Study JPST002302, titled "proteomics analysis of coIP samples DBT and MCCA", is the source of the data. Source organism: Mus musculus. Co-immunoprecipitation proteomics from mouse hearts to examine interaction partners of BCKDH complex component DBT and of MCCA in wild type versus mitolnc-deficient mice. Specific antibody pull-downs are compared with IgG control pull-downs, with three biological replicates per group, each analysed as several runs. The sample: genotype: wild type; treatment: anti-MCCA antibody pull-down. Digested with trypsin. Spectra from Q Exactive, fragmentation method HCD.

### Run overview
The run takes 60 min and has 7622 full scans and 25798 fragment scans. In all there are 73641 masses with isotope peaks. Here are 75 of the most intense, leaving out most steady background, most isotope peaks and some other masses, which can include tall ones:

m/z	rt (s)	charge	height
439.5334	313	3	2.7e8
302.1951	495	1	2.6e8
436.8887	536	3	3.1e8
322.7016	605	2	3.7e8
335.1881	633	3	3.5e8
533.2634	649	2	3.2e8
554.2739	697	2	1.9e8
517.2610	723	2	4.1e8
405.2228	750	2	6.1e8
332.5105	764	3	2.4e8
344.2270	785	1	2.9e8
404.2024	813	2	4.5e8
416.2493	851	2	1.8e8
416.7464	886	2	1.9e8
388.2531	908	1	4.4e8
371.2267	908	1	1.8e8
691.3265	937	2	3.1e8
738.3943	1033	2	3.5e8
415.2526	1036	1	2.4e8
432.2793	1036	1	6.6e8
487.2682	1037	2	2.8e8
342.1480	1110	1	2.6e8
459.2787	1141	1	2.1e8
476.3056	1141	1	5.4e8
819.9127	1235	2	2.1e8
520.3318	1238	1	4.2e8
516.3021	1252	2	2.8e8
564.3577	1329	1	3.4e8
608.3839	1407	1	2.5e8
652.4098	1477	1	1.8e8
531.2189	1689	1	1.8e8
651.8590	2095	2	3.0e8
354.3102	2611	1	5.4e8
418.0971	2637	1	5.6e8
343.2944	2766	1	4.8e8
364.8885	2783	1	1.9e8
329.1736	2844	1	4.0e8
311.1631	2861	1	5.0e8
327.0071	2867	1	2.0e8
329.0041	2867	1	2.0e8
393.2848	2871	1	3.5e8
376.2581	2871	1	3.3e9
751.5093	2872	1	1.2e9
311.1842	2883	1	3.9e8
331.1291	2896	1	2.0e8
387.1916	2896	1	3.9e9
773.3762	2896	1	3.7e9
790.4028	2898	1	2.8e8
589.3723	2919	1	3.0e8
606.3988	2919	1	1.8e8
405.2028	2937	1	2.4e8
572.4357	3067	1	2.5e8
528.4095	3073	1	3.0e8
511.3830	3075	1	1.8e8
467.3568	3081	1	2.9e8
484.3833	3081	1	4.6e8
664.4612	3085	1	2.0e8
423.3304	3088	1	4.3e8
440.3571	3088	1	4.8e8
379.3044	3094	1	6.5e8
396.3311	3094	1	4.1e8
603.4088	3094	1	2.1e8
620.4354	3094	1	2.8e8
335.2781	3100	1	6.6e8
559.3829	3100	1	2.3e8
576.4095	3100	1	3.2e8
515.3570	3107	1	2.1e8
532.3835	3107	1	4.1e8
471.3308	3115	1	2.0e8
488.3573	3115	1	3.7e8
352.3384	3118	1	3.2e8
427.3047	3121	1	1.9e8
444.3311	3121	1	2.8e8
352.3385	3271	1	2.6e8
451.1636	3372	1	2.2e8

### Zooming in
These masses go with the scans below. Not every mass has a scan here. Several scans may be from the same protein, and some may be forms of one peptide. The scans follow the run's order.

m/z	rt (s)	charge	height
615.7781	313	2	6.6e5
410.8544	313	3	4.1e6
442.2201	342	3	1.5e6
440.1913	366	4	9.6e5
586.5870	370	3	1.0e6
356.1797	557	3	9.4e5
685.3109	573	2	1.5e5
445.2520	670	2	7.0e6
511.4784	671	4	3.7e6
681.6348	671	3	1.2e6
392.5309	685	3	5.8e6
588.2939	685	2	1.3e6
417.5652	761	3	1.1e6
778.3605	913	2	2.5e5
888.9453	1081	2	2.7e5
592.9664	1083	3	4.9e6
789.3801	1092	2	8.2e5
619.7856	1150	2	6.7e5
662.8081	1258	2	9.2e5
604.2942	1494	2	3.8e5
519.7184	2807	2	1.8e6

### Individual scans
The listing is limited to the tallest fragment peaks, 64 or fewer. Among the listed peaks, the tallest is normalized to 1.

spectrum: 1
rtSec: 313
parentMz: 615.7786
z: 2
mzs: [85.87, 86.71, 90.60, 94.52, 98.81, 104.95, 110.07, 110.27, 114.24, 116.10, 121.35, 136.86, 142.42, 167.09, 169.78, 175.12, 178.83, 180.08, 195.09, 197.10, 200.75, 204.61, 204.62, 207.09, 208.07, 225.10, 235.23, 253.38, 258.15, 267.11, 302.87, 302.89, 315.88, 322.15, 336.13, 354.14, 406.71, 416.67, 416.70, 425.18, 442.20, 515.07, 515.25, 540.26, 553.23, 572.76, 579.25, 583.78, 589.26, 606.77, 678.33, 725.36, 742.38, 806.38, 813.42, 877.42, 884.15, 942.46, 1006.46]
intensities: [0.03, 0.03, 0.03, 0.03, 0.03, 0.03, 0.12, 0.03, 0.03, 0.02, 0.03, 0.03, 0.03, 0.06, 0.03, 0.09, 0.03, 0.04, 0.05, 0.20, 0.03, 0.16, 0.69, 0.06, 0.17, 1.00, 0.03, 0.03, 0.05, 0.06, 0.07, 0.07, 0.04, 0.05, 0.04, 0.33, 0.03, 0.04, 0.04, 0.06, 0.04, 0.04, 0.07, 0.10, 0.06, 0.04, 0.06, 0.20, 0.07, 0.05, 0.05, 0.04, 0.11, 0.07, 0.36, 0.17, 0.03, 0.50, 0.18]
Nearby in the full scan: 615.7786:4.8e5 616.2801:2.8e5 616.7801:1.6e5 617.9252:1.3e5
Sequence: SHEAQVQEM(+15.99)R - 99%
Protein: Myosin-11 (Myh11, O08638)
Identified fragments: 225.10 is b2, 942.46 is y8-CH4SO, 813.42 is y7-CH4SO, 354.14 is b3, 197.10 is a2, 583.78 is p-CH4SO(2+), 1006.46 is y8, 877.42 is y7, 110.07 is imm(H), 742.38 is y6-CH4SO, 175.12 is y1, 515.25 is y4-CH4SO, 806.38 is y6, 579.25 is y4, 267.11 is int HE, 207.09 is b2-H2O, 425.18 is b4, 553.23 is b5, 606.77 is p-H2O(2+), 322.15 is y2, 258.15 is y2-CH4SO, 678.33 is y5, 336.13 is b3-H2O

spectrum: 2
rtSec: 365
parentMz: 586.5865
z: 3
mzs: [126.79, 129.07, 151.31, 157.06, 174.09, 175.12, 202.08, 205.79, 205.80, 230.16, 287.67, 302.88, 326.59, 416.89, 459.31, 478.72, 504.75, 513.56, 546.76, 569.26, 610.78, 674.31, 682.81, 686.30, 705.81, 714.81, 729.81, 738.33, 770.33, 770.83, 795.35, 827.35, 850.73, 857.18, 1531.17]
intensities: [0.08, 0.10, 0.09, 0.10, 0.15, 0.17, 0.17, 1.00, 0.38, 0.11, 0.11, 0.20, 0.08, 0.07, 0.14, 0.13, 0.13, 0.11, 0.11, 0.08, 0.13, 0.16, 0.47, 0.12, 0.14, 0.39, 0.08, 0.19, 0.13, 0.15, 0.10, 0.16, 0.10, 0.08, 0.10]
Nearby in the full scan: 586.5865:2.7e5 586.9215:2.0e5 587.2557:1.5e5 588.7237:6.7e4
Sequence: NSQGSEM(+15.99)FGDDDKRR - 99%
Protein: Desmoplakin (Dsp, E9Q557)
Identified fragments: 682.81 is y12-CH4SO(2+), 714.81 is y12(2+), 175.12 is y1, 202.08 is b2, 770.83 is y13-NH3(2+)+i, 174.09 is a2, 459.31 is y3, 705.81 is y12-H2O(2+), 504.75 is y8(2+), 770.33 is y13-NH3(2+), 686.30 is y11(2+), 287.67 is y4(2+), 230.16 is y3(2+), 569.26 is y9-H2O(2+)

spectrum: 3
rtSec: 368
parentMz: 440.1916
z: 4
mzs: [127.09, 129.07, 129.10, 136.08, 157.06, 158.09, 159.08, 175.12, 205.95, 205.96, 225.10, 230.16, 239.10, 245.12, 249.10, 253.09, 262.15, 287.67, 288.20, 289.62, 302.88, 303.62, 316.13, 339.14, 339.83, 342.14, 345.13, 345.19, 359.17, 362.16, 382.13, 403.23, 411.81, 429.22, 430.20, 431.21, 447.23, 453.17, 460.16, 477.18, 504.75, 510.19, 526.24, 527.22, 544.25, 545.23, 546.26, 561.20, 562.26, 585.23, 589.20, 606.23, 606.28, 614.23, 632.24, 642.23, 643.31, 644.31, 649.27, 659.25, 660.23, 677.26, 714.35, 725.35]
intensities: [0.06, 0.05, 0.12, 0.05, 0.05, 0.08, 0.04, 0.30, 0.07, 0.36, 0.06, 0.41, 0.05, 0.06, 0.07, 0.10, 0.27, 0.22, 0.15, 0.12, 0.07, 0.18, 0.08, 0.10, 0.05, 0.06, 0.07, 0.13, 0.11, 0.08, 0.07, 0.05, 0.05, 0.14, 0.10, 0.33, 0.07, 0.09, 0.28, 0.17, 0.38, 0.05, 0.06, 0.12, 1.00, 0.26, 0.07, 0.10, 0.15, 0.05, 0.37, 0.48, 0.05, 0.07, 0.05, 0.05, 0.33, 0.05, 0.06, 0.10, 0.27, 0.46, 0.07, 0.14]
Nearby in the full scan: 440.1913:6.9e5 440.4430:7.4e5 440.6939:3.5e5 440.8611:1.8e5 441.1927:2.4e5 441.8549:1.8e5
The same neutral mass as scan 2, at another charge and at about the same time. Recurring here: scan 2's y1, y3(2+), y4(2+) and y8(2+).
Sequence: NSQGSEM(+15.99)FGDDDKRR - 90%
Protein: Desmoplakin (Dsp, E9Q557)
Identified fragments: 230.16 is y3(2+), 504.75 is y8(2+), 431.21 is y7(2+), 175.12 is y1, 287.67 is y4(2+), 345.19 is y5(2+), 158.09 is y1-NH3, 585.23 is b6-H2O

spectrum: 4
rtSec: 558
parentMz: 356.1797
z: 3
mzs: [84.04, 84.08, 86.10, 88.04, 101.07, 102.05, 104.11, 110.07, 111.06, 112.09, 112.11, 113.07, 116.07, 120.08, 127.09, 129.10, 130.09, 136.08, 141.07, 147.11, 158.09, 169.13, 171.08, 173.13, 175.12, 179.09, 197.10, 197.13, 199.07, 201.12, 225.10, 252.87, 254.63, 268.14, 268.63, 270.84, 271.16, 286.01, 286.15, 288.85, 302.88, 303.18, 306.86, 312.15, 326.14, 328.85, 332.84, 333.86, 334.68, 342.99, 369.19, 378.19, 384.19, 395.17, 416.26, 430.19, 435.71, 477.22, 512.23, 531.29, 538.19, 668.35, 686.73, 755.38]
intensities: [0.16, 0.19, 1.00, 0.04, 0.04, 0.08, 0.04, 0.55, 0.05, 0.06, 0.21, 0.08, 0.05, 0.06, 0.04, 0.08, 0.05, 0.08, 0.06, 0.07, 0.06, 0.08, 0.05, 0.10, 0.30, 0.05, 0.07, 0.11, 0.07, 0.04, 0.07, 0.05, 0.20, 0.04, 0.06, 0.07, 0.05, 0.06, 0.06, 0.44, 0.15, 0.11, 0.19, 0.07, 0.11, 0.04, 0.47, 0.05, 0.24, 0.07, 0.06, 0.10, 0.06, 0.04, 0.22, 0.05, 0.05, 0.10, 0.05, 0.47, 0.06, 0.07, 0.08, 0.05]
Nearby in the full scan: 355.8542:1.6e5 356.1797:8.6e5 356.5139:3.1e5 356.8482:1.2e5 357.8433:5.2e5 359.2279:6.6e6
Sequence: (+26.02)-LGDSHDLQR - 60%
Protein: Spectrin alpha chain, non-erythrocytic 1 (Sptan1, P16546), if the peptide is right
Identified fragments: 86.10 is imm(L/I), 110.07 is imm(H), 531.29 is y4, 175.12 is y1, 334.68 is y5(2+), 416.26 is y3, 112.11 is a1, 84.04 is imm(Q-NH3), 303.18 is y2, 326.14 is b6(2+), 197.13 is b2, 378.19 is y6(2+), 169.13 is a2, 225.10 is int SH, 312.15 is b3, 197.10 is int SH-CO, 668.35 is y5, 268.63 is b5(2+), 369.19 is y6-H2O(2+), 286.15 is y2-NH3, 112.09 is imm(R-NH3), 158.09 is y1-NH3, 755.38 is y6, 435.71 is y7(2+), 88.04 is imm(D), 101.07 is imm(Q)

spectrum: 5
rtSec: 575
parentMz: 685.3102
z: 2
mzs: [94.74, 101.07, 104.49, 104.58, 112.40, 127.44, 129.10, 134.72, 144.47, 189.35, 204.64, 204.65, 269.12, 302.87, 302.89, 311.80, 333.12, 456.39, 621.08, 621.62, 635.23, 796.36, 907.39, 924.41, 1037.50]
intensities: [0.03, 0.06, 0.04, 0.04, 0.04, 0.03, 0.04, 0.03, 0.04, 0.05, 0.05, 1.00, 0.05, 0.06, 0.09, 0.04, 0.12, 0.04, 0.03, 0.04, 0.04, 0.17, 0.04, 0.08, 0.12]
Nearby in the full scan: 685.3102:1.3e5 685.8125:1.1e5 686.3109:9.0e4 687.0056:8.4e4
Sequence: M(+15.99)GQLQSENQYR - 90%
Protein: Nebulin-related-anchoring protein (Nrap, Q80XB4)
Identified fragments: 796.36 is y6, 1037.50 is y8, 333.12 is b3, 924.41 is y7, 101.07 is imm(Q), 269.12 is b3-CH4SO, 907.39 is y7-NH3

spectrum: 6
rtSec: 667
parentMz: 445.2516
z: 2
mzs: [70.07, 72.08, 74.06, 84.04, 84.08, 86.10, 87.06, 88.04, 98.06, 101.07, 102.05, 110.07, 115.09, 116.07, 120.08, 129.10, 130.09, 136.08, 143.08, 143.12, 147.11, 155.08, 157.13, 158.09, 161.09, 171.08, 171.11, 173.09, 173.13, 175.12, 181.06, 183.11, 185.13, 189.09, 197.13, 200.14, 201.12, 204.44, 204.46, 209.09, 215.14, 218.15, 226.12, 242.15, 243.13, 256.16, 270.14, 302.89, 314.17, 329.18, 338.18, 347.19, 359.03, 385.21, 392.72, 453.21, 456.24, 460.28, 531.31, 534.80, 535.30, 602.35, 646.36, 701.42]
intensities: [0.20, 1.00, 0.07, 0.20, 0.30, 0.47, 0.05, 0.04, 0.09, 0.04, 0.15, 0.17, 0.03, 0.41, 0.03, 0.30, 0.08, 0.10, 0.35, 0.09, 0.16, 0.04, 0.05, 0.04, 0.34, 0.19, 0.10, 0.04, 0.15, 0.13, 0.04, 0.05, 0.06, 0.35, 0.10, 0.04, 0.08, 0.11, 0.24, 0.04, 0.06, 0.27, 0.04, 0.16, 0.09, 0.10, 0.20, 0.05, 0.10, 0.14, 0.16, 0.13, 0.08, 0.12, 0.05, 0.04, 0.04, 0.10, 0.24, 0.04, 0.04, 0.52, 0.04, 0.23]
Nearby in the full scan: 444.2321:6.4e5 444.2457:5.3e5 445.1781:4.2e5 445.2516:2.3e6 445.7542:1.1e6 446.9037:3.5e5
Sequence: STVAALEAK - 99%
Protein: Myosin-11 (Myh11, O08638)
Identified fragments: 72.08 is imm(V), 602.35 is y6, 86.10 is imm(L/I), 143.08 is int AA, 189.09 is b2, 161.09 is a2, 84.08 is imm(K-NH3), 129.10 is y1-H2O, 218.15 is y2, 531.31 is y5, 701.42 is y7, 270.14 is b3-H2O, 84.04 is imm(E-H2O), 171.08 is b2-H2O, 147.11 is y1, 242.15 is int VAA, 102.05 is imm(E), 329.18 is y3-H2O, 347.19 is y3, 385.21 is int AALE, 256.16 is int AAL, 171.11 is int VA, 460.28 is y4, 314.17 is int ALE, 143.12 is int VA-CO, 243.13 is int LE, 130.09 is y1-NH3, 201.12 is y2-NH3, 74.06 is imm(T), 185.13 is int AL, 215.14 is int LE-CO, 157.13 is int AL-CO, 200.14 is y2-H2O, 115.09 is int AA-CO

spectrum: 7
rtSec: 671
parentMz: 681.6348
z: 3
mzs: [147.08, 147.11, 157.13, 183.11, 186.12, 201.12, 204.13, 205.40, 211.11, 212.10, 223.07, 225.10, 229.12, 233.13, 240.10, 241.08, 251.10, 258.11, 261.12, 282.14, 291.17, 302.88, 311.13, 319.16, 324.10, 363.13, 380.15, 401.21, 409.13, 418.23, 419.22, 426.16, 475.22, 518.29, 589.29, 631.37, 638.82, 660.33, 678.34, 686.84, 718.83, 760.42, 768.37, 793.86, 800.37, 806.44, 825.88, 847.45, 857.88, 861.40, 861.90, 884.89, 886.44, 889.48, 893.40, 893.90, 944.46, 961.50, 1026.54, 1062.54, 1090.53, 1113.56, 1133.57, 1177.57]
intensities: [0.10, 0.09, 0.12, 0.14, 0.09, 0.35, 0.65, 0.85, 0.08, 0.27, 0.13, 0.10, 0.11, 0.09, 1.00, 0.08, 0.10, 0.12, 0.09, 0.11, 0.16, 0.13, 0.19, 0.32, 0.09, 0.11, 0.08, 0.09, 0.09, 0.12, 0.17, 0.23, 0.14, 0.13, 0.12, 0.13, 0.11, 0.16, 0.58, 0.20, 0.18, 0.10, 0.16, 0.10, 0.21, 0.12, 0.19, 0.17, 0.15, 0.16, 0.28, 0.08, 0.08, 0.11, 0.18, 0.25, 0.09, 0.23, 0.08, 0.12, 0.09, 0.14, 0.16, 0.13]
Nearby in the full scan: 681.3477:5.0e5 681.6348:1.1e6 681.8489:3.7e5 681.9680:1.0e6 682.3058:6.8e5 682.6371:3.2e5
Sequence: EQADYC(+57.02)VSHM(+15.99)KPYVDGK - 99%
Protein: Spectrin alpha chain, non-erythrocytic 1 (Sptan1, P16546)
Identified fragments: 240.10 is b2-H2O, 204.13 is y2, 678.34 is y6, 319.16 is y3, 861.90 is y15-CH4SO(2+)+i, 893.90 is y15(2+)+i, 426.16 is b4-H2O, 800.37 is y13(2+), 686.84 is y12-CH4SO(2+), 825.88 is y14-CH4SO(2+), 311.13 is b3-H2O, 718.83 is y12(2+), 893.40 is y15(2+), 768.37 is y13-CH4SO(2+), 660.33 is y6-H2O, 861.40 is y15-CH4SO(2+), 857.88 is y14(2+), 475.22 is int PYVD, 1113.56 is y10-CH4SO, 1177.57 is y10, 258.11 is b2, 589.29 is y10(2+), 418.23 is y4, 806.44 is y7, 889.48 is y8-CH4SO, 282.14 is y5-H2O(2+), 638.82 is y11(2+), 225.10 is int SH, 1090.53 is y9, 186.12 is y2-H2O, 233.13 is int PY-CO, 147.11 is y1, 324.10 is int YC(+57.02), 261.12 is int PY, 1026.54 is y9-CH4SO, 241.08 is b2-NH3, 884.89 is y15-NH3(2+)
Further peaks fit a co-eluting peptide: EVATNSELVQSGK (2+), giving 229.12 is b2, 291.17 is y3, 419.22 is y4, 518.29 is y5, 631.37 is y6, 760.42 is y7, 847.45 is y8, 961.50 is y9, 1062.54 is y10, 1133.57 is y11

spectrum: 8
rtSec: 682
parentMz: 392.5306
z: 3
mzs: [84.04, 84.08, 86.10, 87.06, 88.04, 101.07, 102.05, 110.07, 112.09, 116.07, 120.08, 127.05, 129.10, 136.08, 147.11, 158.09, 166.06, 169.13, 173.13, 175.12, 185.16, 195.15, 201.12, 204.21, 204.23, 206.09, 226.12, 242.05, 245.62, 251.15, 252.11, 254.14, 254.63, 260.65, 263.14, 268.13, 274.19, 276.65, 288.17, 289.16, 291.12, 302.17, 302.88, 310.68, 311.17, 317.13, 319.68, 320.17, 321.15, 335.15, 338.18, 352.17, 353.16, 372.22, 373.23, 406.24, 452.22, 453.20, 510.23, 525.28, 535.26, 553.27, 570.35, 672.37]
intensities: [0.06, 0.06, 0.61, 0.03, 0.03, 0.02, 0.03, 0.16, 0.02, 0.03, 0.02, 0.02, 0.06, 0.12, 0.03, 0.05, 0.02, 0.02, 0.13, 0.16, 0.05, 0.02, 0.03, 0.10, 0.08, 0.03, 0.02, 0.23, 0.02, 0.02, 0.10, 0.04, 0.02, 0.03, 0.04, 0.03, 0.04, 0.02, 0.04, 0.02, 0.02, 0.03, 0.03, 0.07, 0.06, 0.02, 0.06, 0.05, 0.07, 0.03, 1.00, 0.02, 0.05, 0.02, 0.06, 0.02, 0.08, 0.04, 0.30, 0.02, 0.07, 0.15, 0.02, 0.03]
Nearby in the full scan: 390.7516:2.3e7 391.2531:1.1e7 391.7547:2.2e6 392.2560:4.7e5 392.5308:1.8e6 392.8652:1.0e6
Sequence: SIHNTIGDYR - 99%
Protein: Desmoplakin (Dsp, E9Q557)
Identified fragments: 338.18 is b3, 86.10 is imm(L/I), 510.23 is y4, 110.07 is imm(H), 175.12 is y1, 553.27 is b5, 173.13 is a2, 136.08 is imm(Y), 252.11 is int HN, 452.22 is b4, 321.15 is y2-NH3, 535.26 is b5-H2O, 353.16 is int HNT, 320.17 is b3-H2O, 158.09 is y1-NH3, 453.20 is y3, 87.06 is imm(N), 268.13 is b5-H2O(2+), 88.04 is imm(D), 201.12 is b2, 335.15 is int HNT-H2O, 251.15 is int IH, 112.09 is imm(R-NH3), 525.28 is a5

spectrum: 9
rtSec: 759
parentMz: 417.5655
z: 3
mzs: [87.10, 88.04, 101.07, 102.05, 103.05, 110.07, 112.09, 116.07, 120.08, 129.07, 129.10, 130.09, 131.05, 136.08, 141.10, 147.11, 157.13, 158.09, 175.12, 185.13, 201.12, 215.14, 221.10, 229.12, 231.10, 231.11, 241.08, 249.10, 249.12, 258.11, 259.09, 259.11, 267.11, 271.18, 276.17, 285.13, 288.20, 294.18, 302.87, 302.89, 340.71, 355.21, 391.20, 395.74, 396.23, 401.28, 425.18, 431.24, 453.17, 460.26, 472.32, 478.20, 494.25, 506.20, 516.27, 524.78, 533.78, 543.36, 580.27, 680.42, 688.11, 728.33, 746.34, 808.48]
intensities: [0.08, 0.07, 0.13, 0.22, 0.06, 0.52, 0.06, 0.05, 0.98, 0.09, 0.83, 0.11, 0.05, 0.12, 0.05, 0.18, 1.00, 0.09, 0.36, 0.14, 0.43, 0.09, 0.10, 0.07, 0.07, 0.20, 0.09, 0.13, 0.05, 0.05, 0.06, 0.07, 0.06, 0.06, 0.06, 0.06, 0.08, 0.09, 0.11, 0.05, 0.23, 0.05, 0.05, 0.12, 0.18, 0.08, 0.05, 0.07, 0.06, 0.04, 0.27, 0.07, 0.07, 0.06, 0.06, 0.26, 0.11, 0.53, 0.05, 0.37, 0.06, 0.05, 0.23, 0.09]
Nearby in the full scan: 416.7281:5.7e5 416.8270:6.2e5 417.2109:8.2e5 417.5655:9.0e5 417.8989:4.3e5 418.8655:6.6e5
Sequence: AIEEQHAALLR - 99%
Protein: Spectrin alpha chain, erythrocytic 1 (Spta1, P08032)
Identified fragments: 157.13 is a2, 543.36 is y5, 110.07 is imm(H), 680.42 is y6, 175.12 is y1, 472.32 is y4, 524.78 is y9-H2O(2+), 340.71 is y6(2+), 102.05 is imm(E), 396.23 is y7-NH3(2+), 185.13 is b2, 101.07 is imm(Q), 533.78 is y9(2+), 241.08 is int EE-H2O, 158.09 is y1-NH3, 808.48 is y7, 401.28 is y3, 288.20 is y2, 231.10 is int EE-CO, 112.09 is imm(R-NH3), 271.18 is y2-NH3, 259.09 is int EE, 258.11 is int EQ, 460.26 is y8-H2O(2+)

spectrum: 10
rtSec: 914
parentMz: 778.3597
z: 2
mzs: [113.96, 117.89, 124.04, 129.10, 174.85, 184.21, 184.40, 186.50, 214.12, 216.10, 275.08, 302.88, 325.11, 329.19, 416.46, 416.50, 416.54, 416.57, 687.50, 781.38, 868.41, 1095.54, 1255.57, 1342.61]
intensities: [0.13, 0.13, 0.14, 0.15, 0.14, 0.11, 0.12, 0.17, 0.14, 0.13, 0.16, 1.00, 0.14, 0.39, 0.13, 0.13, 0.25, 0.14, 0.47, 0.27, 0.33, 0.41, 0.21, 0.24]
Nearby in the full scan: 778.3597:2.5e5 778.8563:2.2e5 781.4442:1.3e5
Sequence: GGVSC(+57.02)GGLSYSTTPGR - 90%
Identified fragments: 1095.54 is y11, 329.19 is y3, 868.41 is y8, 781.38 is y7, 1342.61 is y13, 1255.57 is y12, 275.08 is int C(+57.02)GG, 214.12 is b3

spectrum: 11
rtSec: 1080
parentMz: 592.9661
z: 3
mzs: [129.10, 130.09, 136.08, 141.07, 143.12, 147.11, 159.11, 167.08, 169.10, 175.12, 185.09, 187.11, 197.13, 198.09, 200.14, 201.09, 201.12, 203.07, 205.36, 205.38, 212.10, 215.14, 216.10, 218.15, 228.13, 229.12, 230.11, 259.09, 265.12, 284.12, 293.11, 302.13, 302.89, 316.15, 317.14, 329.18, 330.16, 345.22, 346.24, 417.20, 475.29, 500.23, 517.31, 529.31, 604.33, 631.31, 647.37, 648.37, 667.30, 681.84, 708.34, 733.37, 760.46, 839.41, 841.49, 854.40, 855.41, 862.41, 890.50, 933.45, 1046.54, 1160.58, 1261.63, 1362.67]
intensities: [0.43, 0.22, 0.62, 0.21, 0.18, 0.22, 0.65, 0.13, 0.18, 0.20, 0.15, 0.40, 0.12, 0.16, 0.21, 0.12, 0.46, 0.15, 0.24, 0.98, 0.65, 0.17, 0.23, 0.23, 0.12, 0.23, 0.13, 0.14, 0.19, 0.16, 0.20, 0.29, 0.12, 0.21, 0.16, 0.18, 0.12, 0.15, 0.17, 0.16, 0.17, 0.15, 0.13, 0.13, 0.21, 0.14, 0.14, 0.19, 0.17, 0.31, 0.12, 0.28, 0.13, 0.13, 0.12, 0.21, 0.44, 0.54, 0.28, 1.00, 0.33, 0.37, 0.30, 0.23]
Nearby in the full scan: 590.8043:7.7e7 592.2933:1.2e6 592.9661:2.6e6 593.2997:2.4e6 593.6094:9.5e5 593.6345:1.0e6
Sequence: VSDLTTNLAEEEEKAK - 99%
Protein: Myosin-11 (Myh11, O08638)
Identified fragments: 933.45 is y8, 159.11 is a2, 862.41 is y7, 201.12 is y2-NH3, 129.10 is y1-H2O, 187.11 is b2, 1160.58 is y10, 1046.54 is y9, 681.84 is y12(2+), 1261.63 is y11, 302.13 is b3, 733.37 is y6, 218.15 is y2, 229.12 is int DL, 1362.67 is y12, 216.10 is int TN, 147.11 is y1, 130.09 is y1-NH3, 316.15 is int SDL, 604.33 is y5, 200.14 is y2-H2O, 329.18 is int TNL, 169.10 is b2-H2O, 346.24 is y3, 475.29 is y4, 215.14 is int LT, 198.09 is int TN-H2O, 417.20 is int SDLT, 317.14 is int TTN, 284.12 is b3-H2O, 203.07 is int SD, 259.09 is int EE, 631.31 is y11(2+), 839.41 is y15(2+), 201.09 is int AE, 197.13 is int LT-H2O, 228.13 is int NL, 330.16 is int DLT

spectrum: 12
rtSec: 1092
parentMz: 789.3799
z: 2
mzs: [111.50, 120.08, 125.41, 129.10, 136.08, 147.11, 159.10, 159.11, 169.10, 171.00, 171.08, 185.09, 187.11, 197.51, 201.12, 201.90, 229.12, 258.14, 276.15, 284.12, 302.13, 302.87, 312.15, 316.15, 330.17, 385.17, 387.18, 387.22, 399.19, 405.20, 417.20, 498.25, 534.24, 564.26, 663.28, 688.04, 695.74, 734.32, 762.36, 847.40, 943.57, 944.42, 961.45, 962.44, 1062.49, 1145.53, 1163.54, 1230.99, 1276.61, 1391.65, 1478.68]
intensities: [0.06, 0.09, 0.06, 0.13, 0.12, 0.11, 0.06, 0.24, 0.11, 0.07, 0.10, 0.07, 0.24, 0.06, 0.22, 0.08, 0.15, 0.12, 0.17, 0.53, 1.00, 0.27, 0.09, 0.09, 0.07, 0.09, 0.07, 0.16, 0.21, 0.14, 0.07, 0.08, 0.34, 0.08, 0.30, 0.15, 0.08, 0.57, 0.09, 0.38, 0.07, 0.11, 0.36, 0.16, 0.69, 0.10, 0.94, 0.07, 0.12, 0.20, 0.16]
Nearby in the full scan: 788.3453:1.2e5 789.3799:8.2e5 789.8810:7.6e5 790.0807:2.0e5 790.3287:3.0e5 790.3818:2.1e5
Compared with scan 11, the neutral mass is about 199.13 Da lighter. The peaks in common include that scan's b2, b3 and y1. Moved by the same mass: that scan's y4 to 276.15 (y2 here), y5 to 405.20 (y3 here), y6 to 534.24 (y4 here), y7 to 663.28 (y5 here), y8 to 734.32 (y6 here).
Sequence: VSDLTTNLAEEEEK - 99%
Protein: Myosin-11 (Myh11, O08638)
Identified fragments: 302.13 is b3, 1163.54 is y10, 1062.49 is y9, 734.32 is y6, 284.12 is b3-H2O, 847.40 is y7, 961.45 is y8, 534.24 is y4, 663.28 is y5, 187.11 is b2, 159.11 is a2, 201.12 is int DL-CO, 1391.65 is y12, 276.15 is y2, 1478.68 is y13, 229.12 is int DL, 405.20 is y3, 129.10 is y1-H2O, 1276.61 is y11, 258.14 is y2-H2O, 944.42 is y8-NH3, 147.11 is y1, 169.10 is b2-H2O, 1145.53 is y10-H2O, 316.15 is int SDL, 312.15 is int DLT-H2O, 498.25 is b5-H2O, 330.17 is int DLT, 417.20 is int SDLT, 387.18 is y3-H2O

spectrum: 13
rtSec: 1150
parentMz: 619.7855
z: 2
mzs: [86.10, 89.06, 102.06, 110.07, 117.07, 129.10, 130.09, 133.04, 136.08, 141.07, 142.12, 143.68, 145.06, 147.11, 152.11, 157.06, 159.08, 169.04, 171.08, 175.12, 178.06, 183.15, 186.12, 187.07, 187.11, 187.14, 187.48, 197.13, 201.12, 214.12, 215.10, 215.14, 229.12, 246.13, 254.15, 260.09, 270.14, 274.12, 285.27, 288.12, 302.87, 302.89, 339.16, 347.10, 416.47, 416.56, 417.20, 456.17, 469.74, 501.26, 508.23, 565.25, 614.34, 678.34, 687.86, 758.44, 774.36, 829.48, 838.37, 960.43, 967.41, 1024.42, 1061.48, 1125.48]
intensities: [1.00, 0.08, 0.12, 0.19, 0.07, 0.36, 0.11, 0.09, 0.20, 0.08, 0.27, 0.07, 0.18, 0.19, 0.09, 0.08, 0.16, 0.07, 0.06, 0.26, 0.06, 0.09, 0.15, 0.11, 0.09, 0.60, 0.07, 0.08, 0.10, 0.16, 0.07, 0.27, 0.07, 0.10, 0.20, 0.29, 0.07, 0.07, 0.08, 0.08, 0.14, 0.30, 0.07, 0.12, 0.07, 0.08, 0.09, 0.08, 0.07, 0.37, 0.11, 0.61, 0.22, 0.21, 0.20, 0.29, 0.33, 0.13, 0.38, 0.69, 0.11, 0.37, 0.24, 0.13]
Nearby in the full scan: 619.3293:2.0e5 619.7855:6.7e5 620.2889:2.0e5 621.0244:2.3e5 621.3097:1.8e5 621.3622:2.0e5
Sequence: LTGEC(+57.02)LGWM(+15.99)R - 99%
Protein: Desmoplakin (Dsp, E9Q557)
Identified fragments: 86.10 is imm(L/I), 960.43 is y8-CH4SO, 565.25 is y4, 187.14 is a2, 838.37 is y6, 501.26 is y4-CH4SO, 1024.42 is y8, 774.36 is y6-CH4SO, 215.14 is b2, 175.12 is y1, 1061.48 is y9-CH4SO, 614.34 is y5-CH4SO, 678.34 is y5, 254.15 is b3-H2O, 1125.48 is y9, 347.10 is int GEC(+57.02), 102.06 is imm(E), 967.41 is y7, 508.23 is y3, 133.04 is imm(C(cam)), 288.12 is int TGE, 197.13 is b2-H2O

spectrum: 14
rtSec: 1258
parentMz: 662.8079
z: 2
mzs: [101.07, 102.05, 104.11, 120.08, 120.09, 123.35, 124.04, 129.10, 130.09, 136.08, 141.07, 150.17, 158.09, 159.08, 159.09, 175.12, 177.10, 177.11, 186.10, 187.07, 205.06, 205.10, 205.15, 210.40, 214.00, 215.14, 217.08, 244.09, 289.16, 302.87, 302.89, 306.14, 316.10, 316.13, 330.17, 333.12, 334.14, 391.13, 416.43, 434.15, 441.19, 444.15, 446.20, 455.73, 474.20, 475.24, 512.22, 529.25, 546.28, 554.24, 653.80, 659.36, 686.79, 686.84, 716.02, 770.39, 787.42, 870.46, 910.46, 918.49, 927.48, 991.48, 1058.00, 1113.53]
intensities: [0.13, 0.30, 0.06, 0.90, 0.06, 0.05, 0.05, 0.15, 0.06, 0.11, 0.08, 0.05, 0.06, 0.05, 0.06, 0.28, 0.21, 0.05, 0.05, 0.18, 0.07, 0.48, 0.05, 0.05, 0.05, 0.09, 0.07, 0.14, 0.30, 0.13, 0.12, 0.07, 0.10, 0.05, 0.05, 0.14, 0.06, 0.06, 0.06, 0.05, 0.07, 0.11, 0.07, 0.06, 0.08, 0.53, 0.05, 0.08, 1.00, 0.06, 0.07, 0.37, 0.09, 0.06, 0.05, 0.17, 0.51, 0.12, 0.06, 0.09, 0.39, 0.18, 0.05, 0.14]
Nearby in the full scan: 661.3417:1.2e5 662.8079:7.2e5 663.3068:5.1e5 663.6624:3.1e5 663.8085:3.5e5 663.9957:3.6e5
Sequence: FGEGM(+15.99)QLAWNR - 99%
Protein: Desmoplakin (Dsp, E9Q557)
Identified fragments: 546.28 is y4, 120.08 is imm(F), 475.24 is y3, 787.42 is y6, 205.10 is b2, 927.48 is y8-CH4SO, 659.36 is y5, 289.16 is y2, 102.05 is imm(E), 175.12 is y1, 177.10 is a2, 991.48 is y8, 187.07 is int GE, 770.39 is y6-NH3, 333.12 is int GM(+15.99)Q, 244.09 is int GEG, 1113.53 is y10-CH4SO, 101.07 is imm(Q), 870.46 is y7-CH4SO, 529.25 is y4-NH3, 474.20 is b5-CH4SO, 653.80 is p-H2O(2+), 306.14 is a3, 205.06 is int GM(+15.99), 158.09 is y1-NH3, 159.09 is imm(W), 391.13 is int GEGM(+15.99), 334.14 is b3, 159.08 is int GE-CO, 316.13 is b3-H2O

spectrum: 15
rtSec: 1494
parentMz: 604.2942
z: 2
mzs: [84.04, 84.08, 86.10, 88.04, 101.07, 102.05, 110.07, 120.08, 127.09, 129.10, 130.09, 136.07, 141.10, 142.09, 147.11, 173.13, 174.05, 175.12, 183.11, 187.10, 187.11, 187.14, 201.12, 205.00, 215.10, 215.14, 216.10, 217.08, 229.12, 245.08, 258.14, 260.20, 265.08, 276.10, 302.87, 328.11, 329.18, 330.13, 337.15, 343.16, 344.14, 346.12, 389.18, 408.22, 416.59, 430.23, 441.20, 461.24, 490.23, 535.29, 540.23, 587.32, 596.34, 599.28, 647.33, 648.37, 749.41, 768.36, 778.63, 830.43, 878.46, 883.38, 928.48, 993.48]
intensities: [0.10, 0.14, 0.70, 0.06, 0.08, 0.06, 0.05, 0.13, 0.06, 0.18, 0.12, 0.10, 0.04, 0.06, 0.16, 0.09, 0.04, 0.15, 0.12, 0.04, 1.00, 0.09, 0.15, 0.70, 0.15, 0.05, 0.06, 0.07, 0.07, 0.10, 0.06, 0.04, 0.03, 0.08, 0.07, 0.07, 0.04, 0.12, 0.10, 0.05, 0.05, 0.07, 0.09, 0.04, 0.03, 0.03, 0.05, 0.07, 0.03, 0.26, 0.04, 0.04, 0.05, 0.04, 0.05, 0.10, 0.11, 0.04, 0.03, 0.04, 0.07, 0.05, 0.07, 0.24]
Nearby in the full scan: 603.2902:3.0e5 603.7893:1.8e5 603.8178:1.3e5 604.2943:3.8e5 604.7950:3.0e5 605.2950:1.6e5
Sequence: DVDETIGW(+31.99)IK - 90%
Protein: Spectrin alpha chain, non-erythrocytic 1 (Sptan1, P16546)
Identified fragments: 187.11 is a2, 86.10 is imm(L/I), 535.29 is y4, 993.48 is y8, 129.10 is y1-H2O, 147.11 is y1, 215.10 is b2, 84.08 is imm(K-NH3), 130.09 is y1-NH3, 330.13 is b3, 749.41 is y6, 84.04 is imm(E-H2O), 648.37 is y5, 245.08 is int DE, 187.14 is int TI-CO, 389.18 is int IGW(+31.99), 276.10 is int GW(+31.99), 346.12 is int DET, 461.24 is y3-NH3, 878.46 is y7, 217.08 is int DE-CO, 328.11 is int DET-H2O, 88.04 is a1, 102.05 is imm(E), 215.14 is int TI, 344.14 is int VDE, 260.20 is y2, 490.23 is int TIGW(+31.99)

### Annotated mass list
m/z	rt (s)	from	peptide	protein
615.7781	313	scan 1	SHEAQVQEM(+15.99)R	Myh11
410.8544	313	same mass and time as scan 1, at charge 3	SHEAQVQEM(+15.99)R	Myh11
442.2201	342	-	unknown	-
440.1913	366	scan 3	NSQGSEM(+15.99)FGDDDKRR	Dsp
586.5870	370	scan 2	NSQGSEM(+15.99)FGDDDKRR	Dsp
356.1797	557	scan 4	(+26.02)-LGDSHDLQR (uncertain)	Sptan1, if the peptide is right
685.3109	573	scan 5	M(+15.99)GQLQSENQYR	Nrap
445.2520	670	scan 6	STVAALEAK	Myh11
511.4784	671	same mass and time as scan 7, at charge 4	EQADYC(+57.02)VSHM(+15.99)KPYVDGK	Sptan1
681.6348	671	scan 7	EQADYC(+57.02)VSHM(+15.99)KPYVDGK	Sptan1
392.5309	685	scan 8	SIHNTIGDYR	Dsp
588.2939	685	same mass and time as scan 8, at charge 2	SIHNTIGDYR	Dsp
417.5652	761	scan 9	AIEEQHAALLR	Spta1
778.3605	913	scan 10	GGVSC(+57.02)GGLSYSTTPGR	-
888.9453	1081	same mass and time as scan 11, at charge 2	VSDLTTNLAEEEEKAK	Myh11
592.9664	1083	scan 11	VSDLTTNLAEEEEKAK	Myh11
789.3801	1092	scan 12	VSDLTTNLAEEEEK	Myh11
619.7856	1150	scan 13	LTGEC(+57.02)LGWM(+15.99)R	Dsp
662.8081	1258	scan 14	FGEGM(+15.99)QLAWNR	Dsp
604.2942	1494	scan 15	DVDETIGW(+31.99)IK	Sptan1
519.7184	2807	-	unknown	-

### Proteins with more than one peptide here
- Scans 1, 6, 11 and 12: 4 peptides of Myosin-11 (Myh11, O08638). These scans cover residues 1008-1023, 1189-1198 and 1814-1822 of its 1972 residues.
- Scans 2, 3, 8, 13 and 14: 4 peptides of Desmoplakin (Dsp, E9Q557). These scans cover residues 107-117, 199-208, 235-244 and 605-619 of its 2883 residues.
- Scans 7 and 15: 2 peptides of Spectrin alpha chain, non-erythrocytic 1 (Sptan1, P16546). These scans cover residues 263-272 and 2436-2452 of its 2472 residues. Scan 4 may belong here too.